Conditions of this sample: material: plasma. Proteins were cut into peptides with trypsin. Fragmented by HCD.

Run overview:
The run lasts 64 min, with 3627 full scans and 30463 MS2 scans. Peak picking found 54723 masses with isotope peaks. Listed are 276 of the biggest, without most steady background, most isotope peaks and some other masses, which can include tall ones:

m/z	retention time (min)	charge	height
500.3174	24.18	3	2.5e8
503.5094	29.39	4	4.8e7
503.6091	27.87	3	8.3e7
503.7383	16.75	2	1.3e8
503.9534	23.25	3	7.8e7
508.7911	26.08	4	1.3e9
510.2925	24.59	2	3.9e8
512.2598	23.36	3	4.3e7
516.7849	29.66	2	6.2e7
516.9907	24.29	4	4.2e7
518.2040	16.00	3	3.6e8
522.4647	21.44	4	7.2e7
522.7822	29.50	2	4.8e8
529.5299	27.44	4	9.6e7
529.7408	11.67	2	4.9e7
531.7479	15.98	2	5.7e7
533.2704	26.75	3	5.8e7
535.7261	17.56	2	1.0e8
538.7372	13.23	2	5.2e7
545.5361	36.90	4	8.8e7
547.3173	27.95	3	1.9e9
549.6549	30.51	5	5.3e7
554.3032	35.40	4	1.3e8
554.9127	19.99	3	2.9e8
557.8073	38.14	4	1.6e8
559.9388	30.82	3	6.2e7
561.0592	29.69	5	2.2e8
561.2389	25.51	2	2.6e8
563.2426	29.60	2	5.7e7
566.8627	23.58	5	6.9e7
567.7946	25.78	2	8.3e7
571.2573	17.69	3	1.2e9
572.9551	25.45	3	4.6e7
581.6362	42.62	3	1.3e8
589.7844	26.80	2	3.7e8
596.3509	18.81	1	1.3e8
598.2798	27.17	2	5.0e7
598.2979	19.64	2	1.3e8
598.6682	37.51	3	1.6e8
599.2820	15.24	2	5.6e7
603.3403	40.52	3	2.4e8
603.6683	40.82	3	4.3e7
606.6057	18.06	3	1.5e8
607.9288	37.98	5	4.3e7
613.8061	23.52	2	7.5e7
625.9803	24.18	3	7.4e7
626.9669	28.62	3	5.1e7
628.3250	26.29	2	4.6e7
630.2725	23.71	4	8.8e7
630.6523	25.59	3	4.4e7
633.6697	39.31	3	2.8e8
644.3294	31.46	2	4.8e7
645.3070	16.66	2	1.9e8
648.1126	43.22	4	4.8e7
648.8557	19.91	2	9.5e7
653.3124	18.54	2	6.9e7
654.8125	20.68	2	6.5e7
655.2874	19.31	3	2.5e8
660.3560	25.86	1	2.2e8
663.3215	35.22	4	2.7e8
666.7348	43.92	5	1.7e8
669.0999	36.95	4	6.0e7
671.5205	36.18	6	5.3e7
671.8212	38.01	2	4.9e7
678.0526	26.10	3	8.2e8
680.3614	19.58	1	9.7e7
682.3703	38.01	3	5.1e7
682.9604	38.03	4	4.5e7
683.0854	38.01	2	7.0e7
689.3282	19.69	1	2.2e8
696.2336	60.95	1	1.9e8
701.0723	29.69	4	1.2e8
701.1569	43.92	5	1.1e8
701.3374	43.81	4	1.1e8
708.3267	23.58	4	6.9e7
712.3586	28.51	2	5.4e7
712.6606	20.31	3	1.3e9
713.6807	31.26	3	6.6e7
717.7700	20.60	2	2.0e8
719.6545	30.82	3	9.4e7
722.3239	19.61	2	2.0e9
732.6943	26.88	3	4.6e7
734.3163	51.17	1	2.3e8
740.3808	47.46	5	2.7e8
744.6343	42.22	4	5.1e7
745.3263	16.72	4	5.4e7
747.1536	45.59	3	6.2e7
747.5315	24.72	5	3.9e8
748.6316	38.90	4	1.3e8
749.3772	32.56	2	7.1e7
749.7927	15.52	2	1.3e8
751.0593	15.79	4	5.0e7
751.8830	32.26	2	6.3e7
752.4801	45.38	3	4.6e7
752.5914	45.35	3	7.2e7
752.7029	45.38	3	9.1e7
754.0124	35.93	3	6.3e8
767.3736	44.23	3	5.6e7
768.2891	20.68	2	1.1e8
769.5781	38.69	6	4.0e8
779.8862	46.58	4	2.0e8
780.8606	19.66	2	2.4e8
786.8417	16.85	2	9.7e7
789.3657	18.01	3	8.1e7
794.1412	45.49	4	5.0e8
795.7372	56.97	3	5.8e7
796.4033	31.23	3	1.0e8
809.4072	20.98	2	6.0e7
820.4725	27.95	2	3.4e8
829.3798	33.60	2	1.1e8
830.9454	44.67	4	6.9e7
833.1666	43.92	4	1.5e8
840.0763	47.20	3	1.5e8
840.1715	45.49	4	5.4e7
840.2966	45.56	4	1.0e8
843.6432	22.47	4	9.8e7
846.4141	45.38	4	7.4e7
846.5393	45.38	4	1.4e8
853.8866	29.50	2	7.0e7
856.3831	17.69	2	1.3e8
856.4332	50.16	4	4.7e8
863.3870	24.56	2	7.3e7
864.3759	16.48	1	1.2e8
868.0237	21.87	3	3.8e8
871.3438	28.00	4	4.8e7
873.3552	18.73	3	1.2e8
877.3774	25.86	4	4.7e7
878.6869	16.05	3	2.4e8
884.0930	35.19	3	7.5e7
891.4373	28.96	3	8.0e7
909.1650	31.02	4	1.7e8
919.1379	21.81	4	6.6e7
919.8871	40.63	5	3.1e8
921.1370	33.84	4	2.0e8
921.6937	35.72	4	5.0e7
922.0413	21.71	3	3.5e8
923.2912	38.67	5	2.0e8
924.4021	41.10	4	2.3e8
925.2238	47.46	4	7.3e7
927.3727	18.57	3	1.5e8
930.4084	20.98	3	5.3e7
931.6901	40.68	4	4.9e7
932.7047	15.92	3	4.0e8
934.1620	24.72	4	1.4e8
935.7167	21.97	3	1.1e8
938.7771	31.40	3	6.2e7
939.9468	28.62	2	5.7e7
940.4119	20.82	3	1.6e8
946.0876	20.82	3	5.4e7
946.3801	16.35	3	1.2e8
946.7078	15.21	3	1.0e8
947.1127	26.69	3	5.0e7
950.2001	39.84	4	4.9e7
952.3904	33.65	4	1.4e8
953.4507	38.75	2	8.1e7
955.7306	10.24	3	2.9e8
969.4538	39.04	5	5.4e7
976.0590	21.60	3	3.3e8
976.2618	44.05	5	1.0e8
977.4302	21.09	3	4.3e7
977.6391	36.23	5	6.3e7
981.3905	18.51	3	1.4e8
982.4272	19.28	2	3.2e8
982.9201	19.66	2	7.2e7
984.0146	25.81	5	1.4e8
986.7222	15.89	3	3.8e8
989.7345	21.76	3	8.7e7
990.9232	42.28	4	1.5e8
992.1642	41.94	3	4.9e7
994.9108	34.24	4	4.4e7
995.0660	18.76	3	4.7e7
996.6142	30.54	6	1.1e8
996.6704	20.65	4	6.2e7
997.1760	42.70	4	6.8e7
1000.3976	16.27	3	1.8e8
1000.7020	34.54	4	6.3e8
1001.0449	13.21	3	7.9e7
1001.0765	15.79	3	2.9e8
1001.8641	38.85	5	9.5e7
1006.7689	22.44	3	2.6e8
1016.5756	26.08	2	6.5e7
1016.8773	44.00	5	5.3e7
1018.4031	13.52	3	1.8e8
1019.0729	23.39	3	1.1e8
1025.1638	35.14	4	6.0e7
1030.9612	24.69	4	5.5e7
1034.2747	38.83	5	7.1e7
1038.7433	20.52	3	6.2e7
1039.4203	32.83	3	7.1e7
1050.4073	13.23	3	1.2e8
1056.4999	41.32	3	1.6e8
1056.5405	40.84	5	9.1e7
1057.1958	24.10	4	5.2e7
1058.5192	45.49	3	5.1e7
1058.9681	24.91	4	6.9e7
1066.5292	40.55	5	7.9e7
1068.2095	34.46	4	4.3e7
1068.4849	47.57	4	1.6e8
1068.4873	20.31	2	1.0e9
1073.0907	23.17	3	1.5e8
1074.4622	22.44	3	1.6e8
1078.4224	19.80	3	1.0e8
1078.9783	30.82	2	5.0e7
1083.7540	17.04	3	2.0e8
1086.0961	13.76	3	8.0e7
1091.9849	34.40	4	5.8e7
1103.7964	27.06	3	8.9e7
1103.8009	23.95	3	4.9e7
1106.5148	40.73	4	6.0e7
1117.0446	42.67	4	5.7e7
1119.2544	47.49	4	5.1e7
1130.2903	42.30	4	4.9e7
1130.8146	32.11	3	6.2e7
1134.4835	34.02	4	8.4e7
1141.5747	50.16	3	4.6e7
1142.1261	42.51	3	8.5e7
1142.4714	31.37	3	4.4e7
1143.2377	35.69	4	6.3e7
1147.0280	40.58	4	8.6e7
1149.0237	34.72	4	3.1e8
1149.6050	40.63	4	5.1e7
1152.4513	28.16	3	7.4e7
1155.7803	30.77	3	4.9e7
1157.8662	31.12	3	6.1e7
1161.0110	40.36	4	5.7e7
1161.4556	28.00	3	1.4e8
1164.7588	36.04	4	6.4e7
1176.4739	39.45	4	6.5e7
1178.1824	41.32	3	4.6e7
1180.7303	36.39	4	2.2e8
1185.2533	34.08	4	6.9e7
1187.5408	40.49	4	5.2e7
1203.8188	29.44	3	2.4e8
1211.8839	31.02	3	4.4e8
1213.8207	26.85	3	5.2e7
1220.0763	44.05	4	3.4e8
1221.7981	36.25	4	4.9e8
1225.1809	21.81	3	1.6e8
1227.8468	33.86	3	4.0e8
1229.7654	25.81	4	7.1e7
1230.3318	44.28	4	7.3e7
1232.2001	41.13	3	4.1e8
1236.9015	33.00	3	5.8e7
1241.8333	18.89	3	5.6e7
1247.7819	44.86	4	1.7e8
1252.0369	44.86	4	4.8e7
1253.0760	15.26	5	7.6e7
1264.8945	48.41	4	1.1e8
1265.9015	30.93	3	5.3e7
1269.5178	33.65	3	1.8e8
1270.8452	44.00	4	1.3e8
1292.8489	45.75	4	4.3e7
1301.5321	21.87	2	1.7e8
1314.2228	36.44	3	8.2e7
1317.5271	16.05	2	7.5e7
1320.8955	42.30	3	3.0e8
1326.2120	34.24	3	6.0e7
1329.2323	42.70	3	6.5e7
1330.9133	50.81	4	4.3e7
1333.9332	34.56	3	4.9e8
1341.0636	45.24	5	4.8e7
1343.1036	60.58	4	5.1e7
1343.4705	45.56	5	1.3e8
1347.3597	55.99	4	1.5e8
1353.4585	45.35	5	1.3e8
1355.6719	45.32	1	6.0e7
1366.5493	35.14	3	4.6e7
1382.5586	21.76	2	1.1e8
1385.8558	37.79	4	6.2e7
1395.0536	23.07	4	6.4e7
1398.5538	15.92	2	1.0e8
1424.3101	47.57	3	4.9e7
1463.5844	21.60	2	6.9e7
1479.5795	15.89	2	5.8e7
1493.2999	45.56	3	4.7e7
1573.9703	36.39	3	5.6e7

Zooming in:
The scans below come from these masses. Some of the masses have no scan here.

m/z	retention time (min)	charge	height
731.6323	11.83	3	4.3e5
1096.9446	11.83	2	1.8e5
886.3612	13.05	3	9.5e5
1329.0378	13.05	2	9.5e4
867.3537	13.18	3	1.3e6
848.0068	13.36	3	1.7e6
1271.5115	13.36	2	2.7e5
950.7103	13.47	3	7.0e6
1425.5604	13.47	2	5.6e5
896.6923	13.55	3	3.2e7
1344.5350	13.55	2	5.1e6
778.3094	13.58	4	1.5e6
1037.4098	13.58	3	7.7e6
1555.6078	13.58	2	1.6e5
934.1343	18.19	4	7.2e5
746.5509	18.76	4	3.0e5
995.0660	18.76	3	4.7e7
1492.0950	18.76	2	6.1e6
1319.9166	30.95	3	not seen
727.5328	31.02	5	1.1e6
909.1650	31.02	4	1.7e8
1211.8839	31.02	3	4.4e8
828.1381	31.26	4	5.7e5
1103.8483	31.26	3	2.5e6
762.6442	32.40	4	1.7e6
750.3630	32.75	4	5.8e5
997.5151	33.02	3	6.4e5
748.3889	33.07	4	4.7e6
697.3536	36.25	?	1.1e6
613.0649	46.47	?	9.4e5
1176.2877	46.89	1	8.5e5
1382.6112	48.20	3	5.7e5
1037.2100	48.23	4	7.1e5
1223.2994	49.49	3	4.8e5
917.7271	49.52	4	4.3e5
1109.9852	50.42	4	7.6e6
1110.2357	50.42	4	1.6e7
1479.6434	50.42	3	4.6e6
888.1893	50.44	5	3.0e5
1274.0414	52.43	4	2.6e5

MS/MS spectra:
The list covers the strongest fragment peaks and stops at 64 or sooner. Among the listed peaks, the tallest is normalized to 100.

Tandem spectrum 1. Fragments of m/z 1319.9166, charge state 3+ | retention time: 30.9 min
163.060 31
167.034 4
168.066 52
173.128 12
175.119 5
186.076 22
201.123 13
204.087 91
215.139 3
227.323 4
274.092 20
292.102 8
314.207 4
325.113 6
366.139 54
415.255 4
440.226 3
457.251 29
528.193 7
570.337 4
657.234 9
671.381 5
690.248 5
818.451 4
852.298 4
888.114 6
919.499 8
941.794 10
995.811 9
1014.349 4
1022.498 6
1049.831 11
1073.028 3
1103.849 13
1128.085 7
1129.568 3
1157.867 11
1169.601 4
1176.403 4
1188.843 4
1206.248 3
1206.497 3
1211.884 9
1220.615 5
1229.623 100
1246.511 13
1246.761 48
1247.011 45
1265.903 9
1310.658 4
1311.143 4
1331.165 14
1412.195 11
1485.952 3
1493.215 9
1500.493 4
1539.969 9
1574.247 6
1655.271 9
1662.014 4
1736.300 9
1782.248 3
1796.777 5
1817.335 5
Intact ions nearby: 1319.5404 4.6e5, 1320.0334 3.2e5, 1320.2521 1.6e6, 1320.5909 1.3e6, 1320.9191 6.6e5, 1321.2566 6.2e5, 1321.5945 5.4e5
First choice: TVLTPATNHMGNVTFTIPANR carrying about 1703 Da of N-glycan of unsettled composition, probable
Fragment matches:
168.066 → HexNAc-2H2O oxonium
173.128 → a2
175.119 → y1
186.076 → HexNAc-H2O oxonium
201.123 → b2
204.087 → HexNAc oxonium
215.139 → int. LT
314.207 → b3
366.139 → HexHexNAc oxonium
415.255 → b4
440.226 → y4-NH3
457.251 → y4
528.193 → Hex2HexNAc oxonium
570.337 → y5
671.381 → y6
818.451 → y7
919.499 → y8
941.794 → Y3 3+
995.811 → Y4 3+
1049.831 → Y5 3+
1128.085 → Y0 2+
1229.623 → Y1 2+
1331.165 → Y2 2+
1412.195 → Y3 2+
1493.215 → Y4 2+
1574.247 → Y5 2+

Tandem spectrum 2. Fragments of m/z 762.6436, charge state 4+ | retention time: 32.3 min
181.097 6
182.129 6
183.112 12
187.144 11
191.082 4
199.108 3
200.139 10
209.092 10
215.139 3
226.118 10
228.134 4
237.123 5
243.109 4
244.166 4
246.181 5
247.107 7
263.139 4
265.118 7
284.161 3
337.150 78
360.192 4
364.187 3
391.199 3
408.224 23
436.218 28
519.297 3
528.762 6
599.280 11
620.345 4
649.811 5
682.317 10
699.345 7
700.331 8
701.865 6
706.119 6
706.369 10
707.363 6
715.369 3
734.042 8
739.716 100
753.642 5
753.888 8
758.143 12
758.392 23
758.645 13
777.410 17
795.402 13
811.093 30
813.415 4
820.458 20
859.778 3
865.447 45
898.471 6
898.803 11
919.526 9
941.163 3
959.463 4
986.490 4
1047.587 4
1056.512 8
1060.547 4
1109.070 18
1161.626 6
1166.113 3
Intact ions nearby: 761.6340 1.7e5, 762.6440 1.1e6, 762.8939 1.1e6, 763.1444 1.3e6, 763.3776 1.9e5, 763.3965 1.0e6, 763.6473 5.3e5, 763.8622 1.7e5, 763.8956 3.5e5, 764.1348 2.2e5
First choice: EPQVYTLPPSREEMTKNQVSLTC(+57.02)LVK, confident
Fragment matches:
187.144 → int. TL-CO
199.108 → a2
200.139 → int. QV-CO
209.092 → b2-H2O
215.139 → int. TL
226.118 → int. PQ
228.134 → int. QV
237.123 → int. YT-CO
243.109 → int. NQ
246.181 → y2
247.107 → int. YT-H2O
263.139 → int. VY
265.118 → int. YT
337.150 → b3-H2O
364.187 → int. VYT
391.199 → int. QVY
436.218 → b4-H2O
519.297 → y4
599.280 → b5-H2O
620.345 → y5
700.331 → b6-H2O
706.119 → y24 4+
706.369 → y24 4+ isotope
707.363 → y18 3+
739.716 → y19 3+
758.143 → precursor-H2O 4+
758.392 → precursor-NH3 4+
758.645 → precursor-NH3 4+ isotope
777.410 → y20 3+
811.093 → y21 3+
813.415 → b7-H2O
820.458 → y7
865.447 → y22 3+
898.471 → y23 3+
898.803 → y23 3+ isotope
919.526 → y8
941.163 → y24 3+
1047.587 → y9
1056.512 → b18-NH3 2+
1060.547 → y18 2+
1109.070 → y19 2+
1161.626 → y10

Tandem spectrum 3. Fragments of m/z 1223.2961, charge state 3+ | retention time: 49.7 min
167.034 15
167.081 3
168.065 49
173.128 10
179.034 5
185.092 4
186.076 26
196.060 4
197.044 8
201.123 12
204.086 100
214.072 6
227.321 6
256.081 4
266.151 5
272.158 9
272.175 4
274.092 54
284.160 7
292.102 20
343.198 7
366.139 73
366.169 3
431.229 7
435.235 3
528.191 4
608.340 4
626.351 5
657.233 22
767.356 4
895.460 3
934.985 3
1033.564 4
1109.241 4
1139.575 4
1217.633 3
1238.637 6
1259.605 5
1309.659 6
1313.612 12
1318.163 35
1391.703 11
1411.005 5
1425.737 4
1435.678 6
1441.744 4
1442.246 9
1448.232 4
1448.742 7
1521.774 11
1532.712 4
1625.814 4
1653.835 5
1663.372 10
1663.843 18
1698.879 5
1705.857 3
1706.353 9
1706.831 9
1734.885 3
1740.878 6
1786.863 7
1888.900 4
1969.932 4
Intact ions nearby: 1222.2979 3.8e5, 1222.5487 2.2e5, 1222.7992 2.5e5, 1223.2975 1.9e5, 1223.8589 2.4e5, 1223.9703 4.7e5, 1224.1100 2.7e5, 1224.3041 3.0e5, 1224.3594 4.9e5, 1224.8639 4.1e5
First choice: TVAAPSVFIFPPSDEQLKSGTASVVCLLNNFYPR, probable
Fragment matches:
173.128 → a2
201.123 → b2
266.151 → int. PSV-H2O
272.158 → b3
272.175 → y2
284.160 → int. PSV
343.198 → b4
431.229 → int. PSVF
435.235 → y3
608.340 → b7-H2O
626.351 → b7
934.985 → y17 2+
1033.564 → b10
1139.575 → y9
1217.633 → precursor-NH3 3+
1238.637 → y10
1309.659 → y24-NH3 2+
1318.163 → y24 2+
1391.703 → y25 2+
1448.232 → y26 2+
1448.742 → y26 2+ isotope
1521.774 → y27 2+
1653.835 → y15
1663.372 → y30 2+
1698.879 → b32 2+
1740.878 → y16

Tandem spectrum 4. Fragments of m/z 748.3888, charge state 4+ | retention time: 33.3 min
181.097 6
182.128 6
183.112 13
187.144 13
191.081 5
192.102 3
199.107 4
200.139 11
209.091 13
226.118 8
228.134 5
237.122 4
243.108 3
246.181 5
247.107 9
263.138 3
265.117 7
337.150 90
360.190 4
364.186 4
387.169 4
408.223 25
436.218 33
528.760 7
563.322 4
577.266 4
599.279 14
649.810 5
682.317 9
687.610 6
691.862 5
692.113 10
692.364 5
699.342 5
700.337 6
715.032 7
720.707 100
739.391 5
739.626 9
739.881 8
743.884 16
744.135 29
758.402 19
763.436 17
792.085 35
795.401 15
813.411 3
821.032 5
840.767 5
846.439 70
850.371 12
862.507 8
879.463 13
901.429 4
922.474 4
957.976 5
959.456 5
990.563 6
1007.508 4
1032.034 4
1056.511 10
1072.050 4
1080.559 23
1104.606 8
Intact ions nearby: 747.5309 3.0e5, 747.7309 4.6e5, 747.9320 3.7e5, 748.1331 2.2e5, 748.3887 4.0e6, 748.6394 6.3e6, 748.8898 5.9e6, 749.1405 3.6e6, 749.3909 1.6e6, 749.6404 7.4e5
Compared with scan 2, this peptide measures about 57.02 Da lighter. Recurring here: that scan's y2. Moved by the same mass: that scan's y5 to 563.322, y7 to 763.436, y8 to 862.507, y9 to 990.563, y10 to 1104.606.
First choice: EPQVYTLPPSREEMTKNQVSLTCLVK, probable
Fragment matches:
199.107 → a2
200.139 → int. QV-CO
209.091 → b2-H2O
226.118 → int. PQ
228.134 → int. QV
237.122 → int. YT-CO
243.108 → int. NQ
246.181 → y2
247.107 → int. YT-H2O
263.138 → int. VY
265.117 → int. YT
337.150 → b3-H2O
364.186 → int. VYT
436.218 → b4-H2O
563.322 → y5
599.279 → b5-H2O
691.862 → y24 4+
692.113 → y24 4+ isotope
692.364 → y24 4+ 2nd isotope
720.707 → y19 3+
743.884 → precursor-H2O 4+
744.135 → precursor-NH3 4+
758.402 → y20 3+
763.436 → y7
792.085 → y21 3+
813.411 → b7-H2O
846.439 → y22 3+
862.507 → y8
879.463 → y23 3+
990.563 → y9
1007.508 → b9-H2O
1032.034 → y18 2+
1056.511 → b18-NH3 2+
1072.050 → y19-NH3 2+
1080.559 → y19 2+
1104.606 → y10

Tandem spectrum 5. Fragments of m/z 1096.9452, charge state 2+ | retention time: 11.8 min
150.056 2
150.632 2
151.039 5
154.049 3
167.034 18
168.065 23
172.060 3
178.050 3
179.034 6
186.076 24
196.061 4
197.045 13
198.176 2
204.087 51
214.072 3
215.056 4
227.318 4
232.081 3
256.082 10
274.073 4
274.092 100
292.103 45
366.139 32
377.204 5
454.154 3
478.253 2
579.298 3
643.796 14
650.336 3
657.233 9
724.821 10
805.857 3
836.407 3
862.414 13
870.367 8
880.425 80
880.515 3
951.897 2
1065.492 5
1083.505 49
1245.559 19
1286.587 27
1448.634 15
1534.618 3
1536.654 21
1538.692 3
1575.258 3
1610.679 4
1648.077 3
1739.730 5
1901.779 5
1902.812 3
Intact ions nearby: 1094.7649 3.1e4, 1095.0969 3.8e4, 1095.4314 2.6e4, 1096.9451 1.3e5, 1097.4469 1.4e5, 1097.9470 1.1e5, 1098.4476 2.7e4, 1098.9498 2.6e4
First choice: ETATTTEK and O-linked sugar of composition HexNAc2Hex2NeuAc2 (+1312.455 Da), position not fixed by the fragments, probable
Fragment matches:
168.065 → HexNAc-2H2O oxonium
186.076 → HexNAc-H2O oxonium
204.087 → HexNAc oxonium
274.092 → NeuAc-H2O oxonium
292.103 → NeuAc oxonium
366.139 → HexHexNAc oxonium
377.204 → y3
478.253 → y4
579.298 → y5
650.336 → y6
657.233 → HexHexNAcNeuAc oxonium
880.425 → Y0
1083.505 → Y1

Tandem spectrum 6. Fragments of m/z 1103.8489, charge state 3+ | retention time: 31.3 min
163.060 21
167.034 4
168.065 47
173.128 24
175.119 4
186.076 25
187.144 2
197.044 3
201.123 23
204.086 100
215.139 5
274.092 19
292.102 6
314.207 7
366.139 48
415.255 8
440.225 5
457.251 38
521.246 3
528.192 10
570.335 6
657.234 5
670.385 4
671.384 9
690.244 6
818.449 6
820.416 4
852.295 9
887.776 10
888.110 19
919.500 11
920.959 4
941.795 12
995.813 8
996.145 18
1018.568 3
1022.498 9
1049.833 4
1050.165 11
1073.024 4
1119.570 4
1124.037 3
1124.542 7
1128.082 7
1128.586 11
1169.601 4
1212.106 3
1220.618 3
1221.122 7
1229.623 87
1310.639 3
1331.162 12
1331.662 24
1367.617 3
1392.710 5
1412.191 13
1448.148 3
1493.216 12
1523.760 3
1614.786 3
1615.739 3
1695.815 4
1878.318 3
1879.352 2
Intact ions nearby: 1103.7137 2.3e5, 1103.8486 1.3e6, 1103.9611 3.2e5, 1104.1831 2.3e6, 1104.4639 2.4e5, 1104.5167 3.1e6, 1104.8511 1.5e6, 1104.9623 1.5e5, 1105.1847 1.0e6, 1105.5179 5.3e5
First choice: TVLTPATNHMGNVTFTIPANR with an N-glycan of about 1054 Da, composition not settled, probable
Fragment matches:
168.065 → HexNAc-2H2O oxonium
173.128 → a2
175.119 → y1
186.076 → HexNAc-H2O oxonium
187.144 → int. LT-CO
201.123 → b2
204.086 → HexNAc oxonium
215.139 → int. LT
314.207 → b3
366.139 → HexHexNAc oxonium
415.255 → b4
440.225 → y4-NH3
457.251 → y4
521.246 → int. PATNH
528.192 → Hex2HexNAc oxonium
570.335 → y5
671.384 → y6
818.449 → y7
887.776 → Y2 3+
888.110 → Y2 3+ isotope
919.500 → y8
920.959 → y17 2+
941.795 → Y3 3+
995.813 → Y4 3+
996.145 → Y4 3+ isotope
1018.568 → y9
1049.833 → Y5 3+
1050.165 → Y5 3+ isotope
1128.082 → Y0 2+
1128.586 → Y0 2+ isotope
1229.623 → Y1 2+
1331.162 → Y2 2+
1331.662 → Y2 2+ isotope
1412.191 → Y3 2+
1493.216 → Y4 2+

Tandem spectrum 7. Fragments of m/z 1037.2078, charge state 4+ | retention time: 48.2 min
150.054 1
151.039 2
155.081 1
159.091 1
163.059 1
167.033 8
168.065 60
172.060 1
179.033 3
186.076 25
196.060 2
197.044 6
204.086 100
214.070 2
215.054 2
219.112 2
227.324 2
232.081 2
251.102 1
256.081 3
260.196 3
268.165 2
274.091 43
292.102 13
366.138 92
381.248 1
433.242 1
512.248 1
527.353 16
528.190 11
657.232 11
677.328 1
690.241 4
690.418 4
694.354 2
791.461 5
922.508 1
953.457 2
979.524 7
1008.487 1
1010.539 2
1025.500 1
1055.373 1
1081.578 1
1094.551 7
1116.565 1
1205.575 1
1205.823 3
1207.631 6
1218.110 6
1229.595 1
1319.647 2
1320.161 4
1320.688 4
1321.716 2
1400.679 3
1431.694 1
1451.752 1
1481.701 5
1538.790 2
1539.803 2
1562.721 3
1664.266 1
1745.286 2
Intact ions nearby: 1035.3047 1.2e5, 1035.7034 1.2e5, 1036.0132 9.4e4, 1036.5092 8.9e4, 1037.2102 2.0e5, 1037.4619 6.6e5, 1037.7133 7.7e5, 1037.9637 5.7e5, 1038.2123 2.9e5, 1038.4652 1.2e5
First choice: AFITN(+1913.68)FSMIIDGMTYPGIIK, probable
Fragment matches:
155.081 → int. PG
168.065 → HexNAc-2H2O oxonium
186.076 → HexNAc-H2O oxonium
204.086 → HexNAc oxonium
219.112 → b2
260.196 → y2
268.165 → int. PGI
274.091 → NeuAc-H2O oxonium
292.102 → NeuAc oxonium
366.138 → HexHexNAc oxonium
381.248 → int. PGII
433.242 → b4
527.353 → y5
528.190 → Hex2HexNAc oxonium
657.232 → HexHexNAcNeuAc oxonium
677.328 → b6-NH3
690.418 → y6
694.354 → b6
791.461 → y7
922.508 → y8
979.524 → y9
1008.487 → b9-NH3
1025.500 → b9
1094.551 → y10
1116.565 → Y0 2+
1207.631 → y11
1218.110 → Y1 2+
1319.647 → Y2 2+
1400.679 → Y3 2+
1451.752 → y13
1481.701 → Y4 2+
1538.790 → y14
1539.803 → y14 isotope
1562.721 → Y5 2+

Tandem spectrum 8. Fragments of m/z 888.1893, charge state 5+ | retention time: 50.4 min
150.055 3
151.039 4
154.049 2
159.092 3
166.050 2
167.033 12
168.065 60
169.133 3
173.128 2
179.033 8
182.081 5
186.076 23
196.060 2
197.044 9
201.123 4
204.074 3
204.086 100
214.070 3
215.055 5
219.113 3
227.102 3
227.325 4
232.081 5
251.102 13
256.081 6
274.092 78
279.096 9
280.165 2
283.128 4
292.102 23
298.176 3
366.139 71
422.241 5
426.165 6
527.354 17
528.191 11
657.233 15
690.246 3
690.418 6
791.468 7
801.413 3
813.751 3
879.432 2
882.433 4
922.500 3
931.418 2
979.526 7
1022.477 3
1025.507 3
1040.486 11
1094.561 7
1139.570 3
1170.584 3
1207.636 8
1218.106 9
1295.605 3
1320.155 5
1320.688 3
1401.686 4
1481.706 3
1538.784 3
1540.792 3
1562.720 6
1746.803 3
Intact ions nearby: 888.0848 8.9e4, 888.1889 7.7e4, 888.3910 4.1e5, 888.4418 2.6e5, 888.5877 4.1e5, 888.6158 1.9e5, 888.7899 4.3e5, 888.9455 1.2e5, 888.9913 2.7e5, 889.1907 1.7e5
First choice: AFITN(+2204.77)FSMIIDGMTYPGIIK, probable
Fragment matches:
168.065 → HexNAc-2H2O oxonium
186.076 → HexNAc-H2O oxonium
204.086 → HexNAc oxonium
219.113 → b2
274.092 → NeuAc-H2O oxonium
292.102 → NeuAc oxonium
366.139 → HexHexNAc oxonium
527.354 → y5
528.191 → Hex2HexNAc oxonium
657.233 → HexHexNAcNeuAc oxonium
690.418 → y6
791.468 → y7
922.500 → y8
979.526 → y9
1025.507 → b9
1094.561 → y10
1207.636 → y11
1218.106 → Y1 2+
1481.706 → Y4 2+
1538.784 → y14
1562.720 → Y5 2+

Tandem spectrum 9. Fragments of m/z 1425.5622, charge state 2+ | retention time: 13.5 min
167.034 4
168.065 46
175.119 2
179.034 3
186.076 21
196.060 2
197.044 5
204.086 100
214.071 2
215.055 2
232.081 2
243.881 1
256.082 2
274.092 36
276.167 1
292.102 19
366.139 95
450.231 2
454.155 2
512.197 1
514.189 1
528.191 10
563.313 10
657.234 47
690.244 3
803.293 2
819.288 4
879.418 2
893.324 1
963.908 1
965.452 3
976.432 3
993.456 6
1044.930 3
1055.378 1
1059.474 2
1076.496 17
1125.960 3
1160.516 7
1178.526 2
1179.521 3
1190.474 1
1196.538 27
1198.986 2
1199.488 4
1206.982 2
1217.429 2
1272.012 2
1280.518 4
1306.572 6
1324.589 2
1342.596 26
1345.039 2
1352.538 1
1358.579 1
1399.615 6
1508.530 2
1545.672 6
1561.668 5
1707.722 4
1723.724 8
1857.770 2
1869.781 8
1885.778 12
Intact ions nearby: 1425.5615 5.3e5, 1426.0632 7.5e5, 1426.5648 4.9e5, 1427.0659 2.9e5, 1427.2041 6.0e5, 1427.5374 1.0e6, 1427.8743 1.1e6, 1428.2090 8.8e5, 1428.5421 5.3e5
First choice: N(+1856.66)NSDISSTR, probable
Fragment matches:
168.065 → HexNAc-2H2O oxonium
175.119 → y1
186.076 → HexNAc-H2O oxonium
204.086 → HexNAc oxonium
274.092 → NeuAc-H2O oxonium
276.167 → y2
292.102 → NeuAc oxonium
366.139 → HexHexNAc oxonium
450.231 → y4
512.197 → HexHexNAcFuc oxonium
528.191 → Hex2HexNAc oxonium
563.313 → y5
657.234 → HexHexNAcNeuAc oxonium
879.418 → y8
993.456 → Y0
1196.538 → Y1
1342.596 → Y1+Fuc
1399.615 → Y2
1545.672 → Y2+Fuc
1561.668 → Y3
1723.724 → Y4
1885.778 → Y5

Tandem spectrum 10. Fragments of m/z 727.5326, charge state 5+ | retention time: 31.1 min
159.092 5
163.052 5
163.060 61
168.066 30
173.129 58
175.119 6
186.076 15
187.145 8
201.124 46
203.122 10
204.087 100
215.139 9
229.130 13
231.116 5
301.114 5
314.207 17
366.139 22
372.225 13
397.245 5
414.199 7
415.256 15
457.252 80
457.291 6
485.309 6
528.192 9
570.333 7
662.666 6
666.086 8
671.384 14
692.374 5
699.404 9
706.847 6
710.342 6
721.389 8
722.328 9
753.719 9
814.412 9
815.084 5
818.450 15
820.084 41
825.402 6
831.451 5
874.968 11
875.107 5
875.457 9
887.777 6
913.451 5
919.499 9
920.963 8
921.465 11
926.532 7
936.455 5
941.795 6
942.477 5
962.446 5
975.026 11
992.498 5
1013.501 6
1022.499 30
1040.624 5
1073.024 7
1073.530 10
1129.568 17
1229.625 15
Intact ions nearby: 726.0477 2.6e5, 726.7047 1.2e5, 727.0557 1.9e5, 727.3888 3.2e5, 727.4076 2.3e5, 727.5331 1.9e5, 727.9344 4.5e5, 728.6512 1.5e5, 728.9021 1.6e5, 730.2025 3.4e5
First choice: TVLTPATNHMGN(+1378.48)VTFTIPANR, probable
Fragment matches:
168.066 → HexNAc-2H2O oxonium
173.129 → a2
175.119 → y1
186.076 → HexNAc-H2O oxonium
187.145 → int. LT-CO
201.124 → b2
204.087 → HexNAc oxonium
215.139 → int. LT
229.130 → y4 2+
314.207 → b3
366.139 → HexHexNAc oxonium
397.245 → b4-H2O
415.256 → b4
457.252 → y4
528.192 → Hex2HexNAc oxonium
570.333 → y5
666.086 → Y2 4+
671.384 → y6
818.450 → y7
820.084 → Y1 3+
887.777 → Y2 3+
919.499 → y8
920.963 → y17 2+
921.465 → y17 2+ isotope
941.795 → Y3 3+
1229.625 → Y1 2+

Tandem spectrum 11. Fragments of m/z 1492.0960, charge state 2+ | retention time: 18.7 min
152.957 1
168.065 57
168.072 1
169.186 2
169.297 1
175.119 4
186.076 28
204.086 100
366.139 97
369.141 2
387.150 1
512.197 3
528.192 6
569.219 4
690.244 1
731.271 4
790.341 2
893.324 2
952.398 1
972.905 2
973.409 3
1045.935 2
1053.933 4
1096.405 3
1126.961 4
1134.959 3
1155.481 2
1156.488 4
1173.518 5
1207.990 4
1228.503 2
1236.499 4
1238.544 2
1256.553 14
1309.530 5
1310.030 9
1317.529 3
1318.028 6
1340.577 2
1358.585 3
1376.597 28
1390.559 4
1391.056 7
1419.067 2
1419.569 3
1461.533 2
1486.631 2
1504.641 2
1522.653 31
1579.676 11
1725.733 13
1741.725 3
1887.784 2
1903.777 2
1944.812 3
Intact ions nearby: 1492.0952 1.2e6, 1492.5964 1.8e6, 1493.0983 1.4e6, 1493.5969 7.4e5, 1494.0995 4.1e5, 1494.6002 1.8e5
First choice: EEQFN(+1809.67)STYR, probable
Fragment matches:
168.065 → HexNAc-2H2O oxonium
175.119 → y1
186.076 → HexNAc-H2O oxonium
204.086 → HexNAc oxonium
366.139 → HexHexNAc oxonium
369.141 → b3-H2O
387.150 → b3
512.197 → HexHexNAcFuc oxonium
528.192 → Hex2HexNAc oxonium
790.341 → Y2 2+
952.398 → Y4 2+
1173.518 → Y0
1376.597 → Y1
1522.653 → Y1+Fuc
1579.676 → Y2
1725.733 → Y2+Fuc
1741.725 → Y3
1903.777 → Y4

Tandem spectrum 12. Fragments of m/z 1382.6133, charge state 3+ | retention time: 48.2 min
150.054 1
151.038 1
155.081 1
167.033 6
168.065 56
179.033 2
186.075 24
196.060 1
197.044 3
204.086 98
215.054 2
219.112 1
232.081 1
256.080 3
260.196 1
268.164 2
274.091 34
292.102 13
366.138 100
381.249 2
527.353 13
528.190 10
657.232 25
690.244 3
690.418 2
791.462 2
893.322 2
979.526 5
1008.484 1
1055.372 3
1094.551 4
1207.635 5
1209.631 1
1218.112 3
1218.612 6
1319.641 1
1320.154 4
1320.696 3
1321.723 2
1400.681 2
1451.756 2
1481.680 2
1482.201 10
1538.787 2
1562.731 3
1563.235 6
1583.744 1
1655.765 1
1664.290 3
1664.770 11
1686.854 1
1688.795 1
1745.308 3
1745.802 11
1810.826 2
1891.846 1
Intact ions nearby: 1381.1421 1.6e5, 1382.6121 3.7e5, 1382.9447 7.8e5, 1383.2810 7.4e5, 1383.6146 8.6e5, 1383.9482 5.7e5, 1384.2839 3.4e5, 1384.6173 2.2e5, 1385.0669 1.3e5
First choice: AFITN(+1913.68)FSMIIDGMTYPGIIK, probable
Fragment matches:
155.081 → int. PG
168.065 → HexNAc-2H2O oxonium
186.075 → HexNAc-H2O oxonium
204.086 → HexNAc oxonium
219.112 → b2
260.196 → y2
268.164 → int. PGI
274.091 → NeuAc-H2O oxonium
292.102 → NeuAc oxonium
366.138 → HexHexNAc oxonium
381.249 → int. PGII
527.353 → y5
528.190 → Hex2HexNAc oxonium
657.232 → HexHexNAcNeuAc oxonium
690.418 → y6
791.462 → y7
979.526 → y9
1008.484 → b9-NH3
1094.551 → y10
1207.635 → y11
1218.112 → Y1 2+
1218.612 → Y1 2+ isotope
1319.641 → Y2 2+
1400.681 → Y3 2+
1451.756 → y13
1538.787 → y14
1562.731 → Y5 2+
1563.235 → Y5 2+ isotope

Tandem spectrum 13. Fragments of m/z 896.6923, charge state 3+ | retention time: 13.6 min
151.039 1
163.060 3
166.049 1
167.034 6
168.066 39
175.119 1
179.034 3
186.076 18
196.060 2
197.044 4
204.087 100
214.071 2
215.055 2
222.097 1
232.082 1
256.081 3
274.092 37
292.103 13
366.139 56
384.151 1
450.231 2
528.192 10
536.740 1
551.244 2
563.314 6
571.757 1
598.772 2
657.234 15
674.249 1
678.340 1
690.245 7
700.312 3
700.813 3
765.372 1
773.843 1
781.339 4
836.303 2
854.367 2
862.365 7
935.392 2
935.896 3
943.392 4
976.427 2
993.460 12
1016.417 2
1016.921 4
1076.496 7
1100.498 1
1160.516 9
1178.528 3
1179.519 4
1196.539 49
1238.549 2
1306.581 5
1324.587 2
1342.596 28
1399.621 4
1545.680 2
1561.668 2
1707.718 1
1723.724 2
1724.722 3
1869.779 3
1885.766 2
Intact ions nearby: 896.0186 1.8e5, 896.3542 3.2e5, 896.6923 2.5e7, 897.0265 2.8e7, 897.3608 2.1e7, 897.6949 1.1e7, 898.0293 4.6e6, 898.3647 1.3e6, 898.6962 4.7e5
First choice: N(+1694.60)NSDISSTR, probable
Fragment matches:
168.066 → HexNAc-2H2O oxonium
175.119 → y1
186.076 → HexNAc-H2O oxonium
204.087 → HexNAc oxonium
274.092 → NeuAc-H2O oxonium
292.103 → NeuAc oxonium
366.139 → HexHexNAc oxonium
450.231 → y4
528.192 → Hex2HexNAc oxonium
563.314 → y5
598.772 → Y1 2+
657.234 → HexHexNAcNeuAc oxonium
678.340 → y6
700.312 → Y2 2+
700.813 → Y2 2+ isotope
765.372 → y7
781.339 → Y3 2+
862.365 → Y4 2+
943.392 → Y5 2+
993.460 → Y0
1196.539 → Y1
1342.596 → Y1+Fuc
1399.621 → Y2
1545.680 → Y2+Fuc
1561.668 → Y3
1723.724 → Y4
1724.722 → Y4 isotope
1885.766 → Y5

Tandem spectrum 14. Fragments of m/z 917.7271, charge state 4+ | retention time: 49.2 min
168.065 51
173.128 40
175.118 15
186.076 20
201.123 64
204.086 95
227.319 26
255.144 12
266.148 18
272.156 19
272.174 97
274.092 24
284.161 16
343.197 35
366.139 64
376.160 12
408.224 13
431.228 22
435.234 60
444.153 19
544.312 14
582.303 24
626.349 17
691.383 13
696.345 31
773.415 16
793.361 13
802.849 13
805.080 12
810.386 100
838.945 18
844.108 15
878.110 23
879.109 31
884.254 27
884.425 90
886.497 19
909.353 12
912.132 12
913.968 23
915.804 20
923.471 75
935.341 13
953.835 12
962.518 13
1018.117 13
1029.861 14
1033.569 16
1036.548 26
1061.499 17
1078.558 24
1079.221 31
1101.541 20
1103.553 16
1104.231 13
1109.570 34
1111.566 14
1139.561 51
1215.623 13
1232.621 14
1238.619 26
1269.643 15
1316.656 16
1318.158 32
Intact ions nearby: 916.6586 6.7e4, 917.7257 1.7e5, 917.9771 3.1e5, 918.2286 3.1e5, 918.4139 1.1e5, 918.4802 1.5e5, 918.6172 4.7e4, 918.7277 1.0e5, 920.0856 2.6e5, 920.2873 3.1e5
Same neutral mass as scan 3, in a different charge state. Recurring here: that scan's b4, b7, b10, y2, y3, y9, y10 and y24 2+.
First choice: TVAAPSVFIFPPSDEQLKSGTASVVCLLNNFYPR, confident
Fragment matches:
173.128 → a2
175.118 → y1
201.123 → b2
255.144 → y2-NH3
266.148 → int. PSV-H2O
272.156 → b3
272.174 → y2
284.161 → int. PSV
343.197 → b4
376.160 → int. NNF
408.224 → int. FIF
431.228 → int. PSVF
435.234 → y3
544.312 → int. PSVFI
582.303 → y4
626.349 → b7
691.383 → int. PSVFIF
696.345 → y5
773.415 → b8
793.361 → y6-NH3
810.386 → y6
879.109 → y24 3+
886.497 → b9
923.471 → y7
1033.569 → b10
1036.548 → y8
1078.558 → b21-NH3 2+
1111.566 → y20-NH3 2+
1139.561 → y9
1215.623 → b24 2+
1238.619 → y10
1269.643 → y23 2+
1316.656 → b26 2+
1318.158 → y24 2+

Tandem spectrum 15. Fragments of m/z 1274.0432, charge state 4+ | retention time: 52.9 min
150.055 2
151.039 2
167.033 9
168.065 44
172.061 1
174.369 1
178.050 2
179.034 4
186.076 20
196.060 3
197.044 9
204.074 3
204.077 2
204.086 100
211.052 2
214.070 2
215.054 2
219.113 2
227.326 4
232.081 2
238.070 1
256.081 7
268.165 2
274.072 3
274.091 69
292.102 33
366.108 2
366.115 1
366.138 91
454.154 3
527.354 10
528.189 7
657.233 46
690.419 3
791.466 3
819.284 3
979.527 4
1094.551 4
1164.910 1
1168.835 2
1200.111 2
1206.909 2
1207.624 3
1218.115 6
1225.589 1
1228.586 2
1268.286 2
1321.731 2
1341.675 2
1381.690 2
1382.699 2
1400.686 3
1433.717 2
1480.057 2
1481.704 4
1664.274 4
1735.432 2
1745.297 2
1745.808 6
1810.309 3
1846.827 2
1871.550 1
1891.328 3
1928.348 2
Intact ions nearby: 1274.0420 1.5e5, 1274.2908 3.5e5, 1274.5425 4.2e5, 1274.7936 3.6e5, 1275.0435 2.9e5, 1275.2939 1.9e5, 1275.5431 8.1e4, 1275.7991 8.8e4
First choice: AFITN(+2861.00)FSMIIDGMTYPGIIK, probable
Fragment matches:
168.065 → HexNAc-2H2O oxonium
186.076 → HexNAc-H2O oxonium
204.086 → HexNAc oxonium
219.113 → b2
268.165 → int. PGI
274.091 → NeuAc-H2O oxonium
292.102 → NeuAc oxonium
366.138 → HexHexNAc oxonium
527.354 → y5
528.189 → Hex2HexNAc oxonium
657.233 → HexHexNAcNeuAc oxonium
690.419 → y6
791.466 → y7
979.527 → y9
1094.551 → y10
1218.115 → Y1 2+
1400.686 → Y3 2+
1481.704 → Y4 2+

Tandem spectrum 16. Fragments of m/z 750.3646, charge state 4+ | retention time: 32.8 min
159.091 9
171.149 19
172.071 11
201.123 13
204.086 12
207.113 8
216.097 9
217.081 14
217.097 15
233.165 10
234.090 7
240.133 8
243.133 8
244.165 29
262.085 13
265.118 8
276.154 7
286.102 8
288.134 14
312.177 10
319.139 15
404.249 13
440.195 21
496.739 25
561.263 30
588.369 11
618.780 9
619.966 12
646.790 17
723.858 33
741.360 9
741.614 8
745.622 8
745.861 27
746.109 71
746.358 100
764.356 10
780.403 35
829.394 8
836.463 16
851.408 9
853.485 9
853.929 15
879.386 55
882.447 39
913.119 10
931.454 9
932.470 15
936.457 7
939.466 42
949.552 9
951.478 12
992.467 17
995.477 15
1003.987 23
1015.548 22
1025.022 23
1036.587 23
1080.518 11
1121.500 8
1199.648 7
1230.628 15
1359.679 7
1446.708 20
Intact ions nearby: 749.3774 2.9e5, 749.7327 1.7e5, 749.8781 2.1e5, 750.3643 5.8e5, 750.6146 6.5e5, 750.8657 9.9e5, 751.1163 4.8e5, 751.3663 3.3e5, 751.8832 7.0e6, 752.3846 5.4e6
First choice: TC(+57.02)SKSSIDIENGFISESQYTYALKEK, confident
Fragment matches:
172.071 → int. NG
201.123 → int. SI
216.097 → int. SQ
217.081 → int. SE
234.090 → a2
243.133 → int. IE
262.085 → b2
265.118 → int. YT
276.154 → y2
319.139 → int. NGF
404.249 → y3
440.195 → b8 2+
496.739 → b9 2+
561.263 → b10 2+
588.369 → y5
646.790 → b12 2+
723.858 → y12 2+
745.861 → precursor-H2O 4+
746.109 → precursor-NH3 4+
746.358 → b7-H2O
764.356 → b7
780.403 → y13 2+
853.929 → y14 2+
879.386 → b8
882.447 → y15 2+
913.119 → y24 3+
939.466 → y16 2+
992.467 → b9
995.477 → y17-NH3 2+
1003.987 → y17 2+
1015.548 → y8
1121.500 → b10
1230.628 → y10
1359.679 → y11
1446.708 → y12

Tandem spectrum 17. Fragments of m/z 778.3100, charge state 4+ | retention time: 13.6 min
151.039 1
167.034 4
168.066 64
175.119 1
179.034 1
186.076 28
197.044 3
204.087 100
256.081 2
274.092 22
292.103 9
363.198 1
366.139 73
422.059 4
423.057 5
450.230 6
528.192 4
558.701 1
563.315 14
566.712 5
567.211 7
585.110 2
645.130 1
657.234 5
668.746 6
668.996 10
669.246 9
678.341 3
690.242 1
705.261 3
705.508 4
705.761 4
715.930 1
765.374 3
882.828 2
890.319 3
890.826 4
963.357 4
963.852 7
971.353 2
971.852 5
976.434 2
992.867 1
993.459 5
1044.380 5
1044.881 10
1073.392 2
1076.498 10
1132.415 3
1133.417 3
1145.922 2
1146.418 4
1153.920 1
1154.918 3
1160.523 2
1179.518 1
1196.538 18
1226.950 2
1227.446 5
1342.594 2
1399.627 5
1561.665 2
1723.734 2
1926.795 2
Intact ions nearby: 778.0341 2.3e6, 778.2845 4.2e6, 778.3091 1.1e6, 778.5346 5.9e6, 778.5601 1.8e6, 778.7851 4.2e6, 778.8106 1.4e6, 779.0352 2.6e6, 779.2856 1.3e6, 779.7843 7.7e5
First choice: NNSDISSTR with an N-glycan of about 2117 Da, composition not settled, probable
Fragment matches:
168.066 → HexNAc-2H2O oxonium
175.119 → y1
186.076 → HexNAc-H2O oxonium
204.087 → HexNAc oxonium
274.092 → NeuAc-H2O oxonium
292.103 → NeuAc oxonium
363.198 → y3
366.139 → HexHexNAc oxonium
450.230 → y4
528.192 → Hex2HexNAc oxonium
563.315 → y5
657.234 → HexHexNAcNeuAc oxonium
678.341 → y6
765.374 → y7
993.459 → Y0
1196.538 → Y1
1399.627 → Y2
1561.665 → Y3
1723.734 → Y4

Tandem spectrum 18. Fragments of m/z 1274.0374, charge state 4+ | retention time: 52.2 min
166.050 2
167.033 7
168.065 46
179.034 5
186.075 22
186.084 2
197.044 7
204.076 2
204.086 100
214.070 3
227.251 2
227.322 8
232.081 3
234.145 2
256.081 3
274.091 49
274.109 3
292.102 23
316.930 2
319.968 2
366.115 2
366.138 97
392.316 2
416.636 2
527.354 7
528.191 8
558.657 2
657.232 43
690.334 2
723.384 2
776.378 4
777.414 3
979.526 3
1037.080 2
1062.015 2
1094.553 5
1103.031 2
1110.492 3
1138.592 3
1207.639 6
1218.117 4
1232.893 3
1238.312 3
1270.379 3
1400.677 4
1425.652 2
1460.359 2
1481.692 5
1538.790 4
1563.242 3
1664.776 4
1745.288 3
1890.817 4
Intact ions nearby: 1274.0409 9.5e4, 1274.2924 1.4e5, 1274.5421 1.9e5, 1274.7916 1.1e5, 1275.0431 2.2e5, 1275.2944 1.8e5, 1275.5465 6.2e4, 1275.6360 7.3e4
First choice: AFITN(+2861.00)FSMIIDGMTYPGIIK, probable
Fragment matches:
168.065 → HexNAc-2H2O oxonium
186.075 → HexNAc-H2O oxonium
204.086 → HexNAc oxonium
274.091 → NeuAc-H2O oxonium
292.102 → NeuAc oxonium
366.138 → HexHexNAc oxonium
527.354 → y5
528.191 → Hex2HexNAc oxonium
657.232 → HexHexNAcNeuAc oxonium
979.526 → y9
1094.553 → y10
1138.592 → b10
1207.639 → y11
1218.117 → Y1 2+
1400.677 → Y3 2+
1481.692 → Y4 2+
1538.790 → y14

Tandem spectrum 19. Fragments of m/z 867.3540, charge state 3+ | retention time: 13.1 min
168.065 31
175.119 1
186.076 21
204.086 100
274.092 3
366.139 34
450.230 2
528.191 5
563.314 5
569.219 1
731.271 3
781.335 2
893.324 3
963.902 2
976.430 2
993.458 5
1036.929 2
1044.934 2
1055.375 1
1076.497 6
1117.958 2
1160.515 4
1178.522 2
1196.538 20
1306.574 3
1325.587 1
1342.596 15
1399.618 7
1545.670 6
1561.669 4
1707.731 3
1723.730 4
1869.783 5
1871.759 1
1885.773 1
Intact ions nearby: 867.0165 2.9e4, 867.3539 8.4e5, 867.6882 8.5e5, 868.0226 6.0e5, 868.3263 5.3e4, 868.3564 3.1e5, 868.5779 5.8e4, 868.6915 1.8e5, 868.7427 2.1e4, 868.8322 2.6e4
First choice: N(+1606.59)NSDISSTR, probable
Fragment matches:
168.065 → HexNAc-2H2O oxonium
175.119 → y1
186.076 → HexNAc-H2O oxonium
204.086 → HexNAc oxonium
366.139 → HexHexNAc oxonium
450.230 → y4
528.191 → Hex2HexNAc oxonium
563.314 → y5
781.335 → Y3 2+
993.458 → Y0
1196.538 → Y1
1342.596 → Y1+Fuc
1399.618 → Y2
1545.670 → Y2+Fuc
1561.669 → Y3
1723.730 → Y4
1885.773 → Y5

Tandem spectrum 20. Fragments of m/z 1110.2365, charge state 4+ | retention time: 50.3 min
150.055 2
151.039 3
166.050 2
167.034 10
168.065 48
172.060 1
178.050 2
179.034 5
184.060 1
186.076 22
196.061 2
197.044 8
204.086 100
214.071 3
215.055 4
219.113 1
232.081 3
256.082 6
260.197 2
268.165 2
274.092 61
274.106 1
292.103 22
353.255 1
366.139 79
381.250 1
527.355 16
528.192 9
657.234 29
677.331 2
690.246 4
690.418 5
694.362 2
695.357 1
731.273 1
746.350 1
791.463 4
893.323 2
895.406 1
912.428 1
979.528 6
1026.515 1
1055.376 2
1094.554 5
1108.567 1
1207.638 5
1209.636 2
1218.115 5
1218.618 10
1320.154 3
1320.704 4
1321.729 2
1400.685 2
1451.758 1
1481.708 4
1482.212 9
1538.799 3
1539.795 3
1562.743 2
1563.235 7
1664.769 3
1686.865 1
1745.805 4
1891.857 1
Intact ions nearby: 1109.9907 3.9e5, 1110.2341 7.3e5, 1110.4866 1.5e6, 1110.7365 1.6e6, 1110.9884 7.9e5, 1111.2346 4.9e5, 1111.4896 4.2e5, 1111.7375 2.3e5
First choice: AFITN(+2204.77)FSMIIDGMTYPGIIK picked at isotope +1, probable
Fragment matches:
168.065 → HexNAc-2H2O oxonium
186.076 → HexNAc-H2O oxonium
204.086 → HexNAc oxonium
219.113 → b2
260.197 → y2
268.165 → int. PGI
274.092 → NeuAc-H2O oxonium
292.103 → NeuAc oxonium
366.139 → HexHexNAc oxonium
381.250 → int. PGII
527.355 → y5
528.192 → Hex2HexNAc oxonium
657.234 → HexHexNAcNeuAc oxonium
677.331 → b6-NH3
690.418 → y6
694.362 → b6
791.463 → y7
895.406 → b8-NH3
912.428 → b8
979.528 → y9
1094.554 → y10
1207.638 → y11
1218.115 → Y1 2+
1218.618 → Y1 2+ isotope
1400.685 → Y3 2+
1451.758 → y13
1481.708 → Y4 2+
1482.212 → Y4 2+ isotope
1538.799 → y14
1539.795 → y14 isotope
1562.743 → Y5 2+
1563.235 → Y5 2+ isotope

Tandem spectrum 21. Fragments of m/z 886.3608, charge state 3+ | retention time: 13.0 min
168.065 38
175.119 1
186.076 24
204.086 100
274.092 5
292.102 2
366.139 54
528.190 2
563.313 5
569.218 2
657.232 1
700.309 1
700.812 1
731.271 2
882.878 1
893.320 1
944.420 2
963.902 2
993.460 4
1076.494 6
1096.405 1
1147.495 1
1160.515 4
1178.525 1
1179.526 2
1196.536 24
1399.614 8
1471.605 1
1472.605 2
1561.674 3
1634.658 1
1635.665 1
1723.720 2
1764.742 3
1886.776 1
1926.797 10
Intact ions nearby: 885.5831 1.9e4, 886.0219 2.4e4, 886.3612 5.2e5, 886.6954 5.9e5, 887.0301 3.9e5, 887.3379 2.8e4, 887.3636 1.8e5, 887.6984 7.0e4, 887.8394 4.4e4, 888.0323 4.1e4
First choice: NNSDISSTR with an N-glycan of about 1664 Da, composition not settled, probable
Fragment matches:
168.065 → HexNAc-2H2O oxonium
175.119 → y1
186.076 → HexNAc-H2O oxonium
204.086 → HexNAc oxonium
366.139 → HexHexNAc oxonium
528.190 → Hex2HexNAc oxonium
563.313 → y5
700.309 → Y2 2+
700.812 → Y2 2+ isotope
993.460 → Y0
1196.536 → Y1
1399.614 → Y2
1561.674 → Y3
1723.720 → Y4

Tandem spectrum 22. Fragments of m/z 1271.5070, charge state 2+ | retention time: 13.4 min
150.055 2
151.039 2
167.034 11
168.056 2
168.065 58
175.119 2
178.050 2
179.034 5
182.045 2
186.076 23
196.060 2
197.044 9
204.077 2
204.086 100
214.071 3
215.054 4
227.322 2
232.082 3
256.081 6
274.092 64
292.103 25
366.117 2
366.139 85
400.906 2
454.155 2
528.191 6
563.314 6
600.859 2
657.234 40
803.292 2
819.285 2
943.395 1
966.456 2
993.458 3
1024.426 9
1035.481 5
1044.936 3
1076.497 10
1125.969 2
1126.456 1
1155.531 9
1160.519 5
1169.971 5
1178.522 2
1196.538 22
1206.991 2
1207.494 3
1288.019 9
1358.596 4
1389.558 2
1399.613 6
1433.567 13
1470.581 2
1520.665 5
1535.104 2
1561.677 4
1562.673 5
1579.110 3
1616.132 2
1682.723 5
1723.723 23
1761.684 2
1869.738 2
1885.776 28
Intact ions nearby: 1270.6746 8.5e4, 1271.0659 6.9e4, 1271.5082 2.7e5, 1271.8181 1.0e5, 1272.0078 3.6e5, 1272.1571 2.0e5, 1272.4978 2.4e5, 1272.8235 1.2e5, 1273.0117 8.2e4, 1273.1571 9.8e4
First choice: N(+1548.54)NSDISSTR, probable
Fragment matches:
168.065 → HexNAc-2H2O oxonium
175.119 → y1
186.076 → HexNAc-H2O oxonium
204.086 → HexNAc oxonium
274.092 → NeuAc-H2O oxonium
292.103 → NeuAc oxonium
366.139 → HexHexNAc oxonium
528.191 → Hex2HexNAc oxonium
563.314 → y5
657.234 → HexHexNAcNeuAc oxonium
943.395 → Y5 2+
993.458 → Y0
1196.538 → Y1
1399.613 → Y2
1561.677 → Y3
1562.673 → Y3 isotope
1723.723 → Y4
1885.776 → Y5

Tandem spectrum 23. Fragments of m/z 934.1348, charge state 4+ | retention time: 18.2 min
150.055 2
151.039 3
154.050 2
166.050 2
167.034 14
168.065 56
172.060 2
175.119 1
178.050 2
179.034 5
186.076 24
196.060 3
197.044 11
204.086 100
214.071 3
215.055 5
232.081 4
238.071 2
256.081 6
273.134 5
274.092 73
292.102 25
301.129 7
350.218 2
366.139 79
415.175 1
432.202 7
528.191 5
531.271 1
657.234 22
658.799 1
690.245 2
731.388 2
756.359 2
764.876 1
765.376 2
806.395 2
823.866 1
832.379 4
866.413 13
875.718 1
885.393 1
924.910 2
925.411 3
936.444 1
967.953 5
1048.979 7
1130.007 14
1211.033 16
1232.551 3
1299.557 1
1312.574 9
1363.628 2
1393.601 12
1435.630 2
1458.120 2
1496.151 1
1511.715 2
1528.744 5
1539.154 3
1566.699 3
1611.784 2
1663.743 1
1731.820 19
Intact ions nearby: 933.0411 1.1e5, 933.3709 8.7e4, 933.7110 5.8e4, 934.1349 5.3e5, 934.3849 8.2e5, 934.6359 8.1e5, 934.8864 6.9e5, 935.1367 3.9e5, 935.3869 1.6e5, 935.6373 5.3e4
First choice: not identified

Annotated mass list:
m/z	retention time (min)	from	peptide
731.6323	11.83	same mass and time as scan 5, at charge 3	ETATTTEK with O-linked sugar of composition HexNAc2Hex2NeuAc2 (+1312.455 Da); the site is not settled
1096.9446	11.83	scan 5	ETATTTEK plus O-linked sugar of composition HexNAc2Hex2NeuAc2 (+1312.455 Da), site not determined
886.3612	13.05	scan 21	NNSDISSTR, glycosylated (about 1664 Da of glycan, composition uncertain)
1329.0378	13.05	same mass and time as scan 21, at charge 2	NNSDISSTR with an N-glycan of about 1664 Da, composition not settled
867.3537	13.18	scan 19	N(+1606.59)NSDISSTR
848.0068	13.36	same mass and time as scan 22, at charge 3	N(+1548.54)NSDISSTR
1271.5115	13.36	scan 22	N(+1548.54)NSDISSTR
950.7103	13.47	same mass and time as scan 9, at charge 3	N(+1856.66)NSDISSTR
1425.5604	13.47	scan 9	N(+1856.66)NSDISSTR
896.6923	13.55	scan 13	N(+1694.60)NSDISSTR
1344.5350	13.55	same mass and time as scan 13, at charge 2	N(+1694.60)NSDISSTR
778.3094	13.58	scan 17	NNSDISSTR carrying about 2117 Da of N-glycan of unsettled composition
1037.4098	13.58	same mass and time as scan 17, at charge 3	NNSDISSTR plus an N-glycan near 2117 Da; its composition is open
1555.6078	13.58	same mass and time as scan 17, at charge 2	NNSDISSTR, glycosylated (about 2117 Da of glycan, composition uncertain)
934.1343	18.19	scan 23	unknown
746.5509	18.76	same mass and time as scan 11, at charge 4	EEQFN(+1809.67)STYR
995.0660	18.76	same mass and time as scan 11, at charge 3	EEQFN(+1809.67)STYR
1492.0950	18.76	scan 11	EEQFN(+1809.67)STYR
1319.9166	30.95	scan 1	TVLTPATNHMGNVTFTIPANR with an N-glycan of about 1703 Da, composition not settled
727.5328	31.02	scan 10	TVLTPATNHMGN(+1378.48)VTFTIPANR
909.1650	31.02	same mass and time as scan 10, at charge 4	TVLTPATNHMGN(+1378.48)VTFTIPANR
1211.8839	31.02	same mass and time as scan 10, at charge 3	TVLTPATNHMGN(+1378.48)VTFTIPANR
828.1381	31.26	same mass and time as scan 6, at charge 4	TVLTPATNHMGNVTFTIPANR with an N-glycan of about 1054 Da, composition not settled
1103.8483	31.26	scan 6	TVLTPATNHMGNVTFTIPANR plus an N-glycan near 1054 Da; its composition is open
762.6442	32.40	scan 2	EPQVYTLPPSREEMTKNQVSLTC(+57.02)LVK
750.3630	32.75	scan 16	TC(+57.02)SKSSIDIENGFISESQYTYALKEK
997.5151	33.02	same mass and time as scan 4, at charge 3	EPQVYTLPPSREEMTKNQVSLTCLVK
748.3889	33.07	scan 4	EPQVYTLPPSREEMTKNQVSLTCLVK
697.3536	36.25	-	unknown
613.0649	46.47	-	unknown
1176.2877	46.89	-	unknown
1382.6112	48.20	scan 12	AFITN(+1913.68)FSMIIDGMTYPGIIK
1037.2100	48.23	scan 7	AFITN(+1913.68)FSMIIDGMTYPGIIK
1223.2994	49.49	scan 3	TVAAPSVFIFPPSDEQLKSGTASVVCLLNNFYPR
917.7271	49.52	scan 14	TVAAPSVFIFPPSDEQLKSGTASVVCLLNNFYPR
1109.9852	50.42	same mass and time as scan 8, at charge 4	AFITN(+2204.77)FSMIIDGMTYPGIIK
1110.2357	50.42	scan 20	AFITN(+2204.77)FSMIIDGMTYPGIIK picked at isotope +1
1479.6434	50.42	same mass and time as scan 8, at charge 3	AFITN(+2204.77)FSMIIDGMTYPGIIK
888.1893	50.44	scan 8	AFITN(+2204.77)FSMIIDGMTYPGIIK
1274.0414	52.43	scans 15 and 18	AFITN(+2861.00)FSMIIDGMTYPGIIK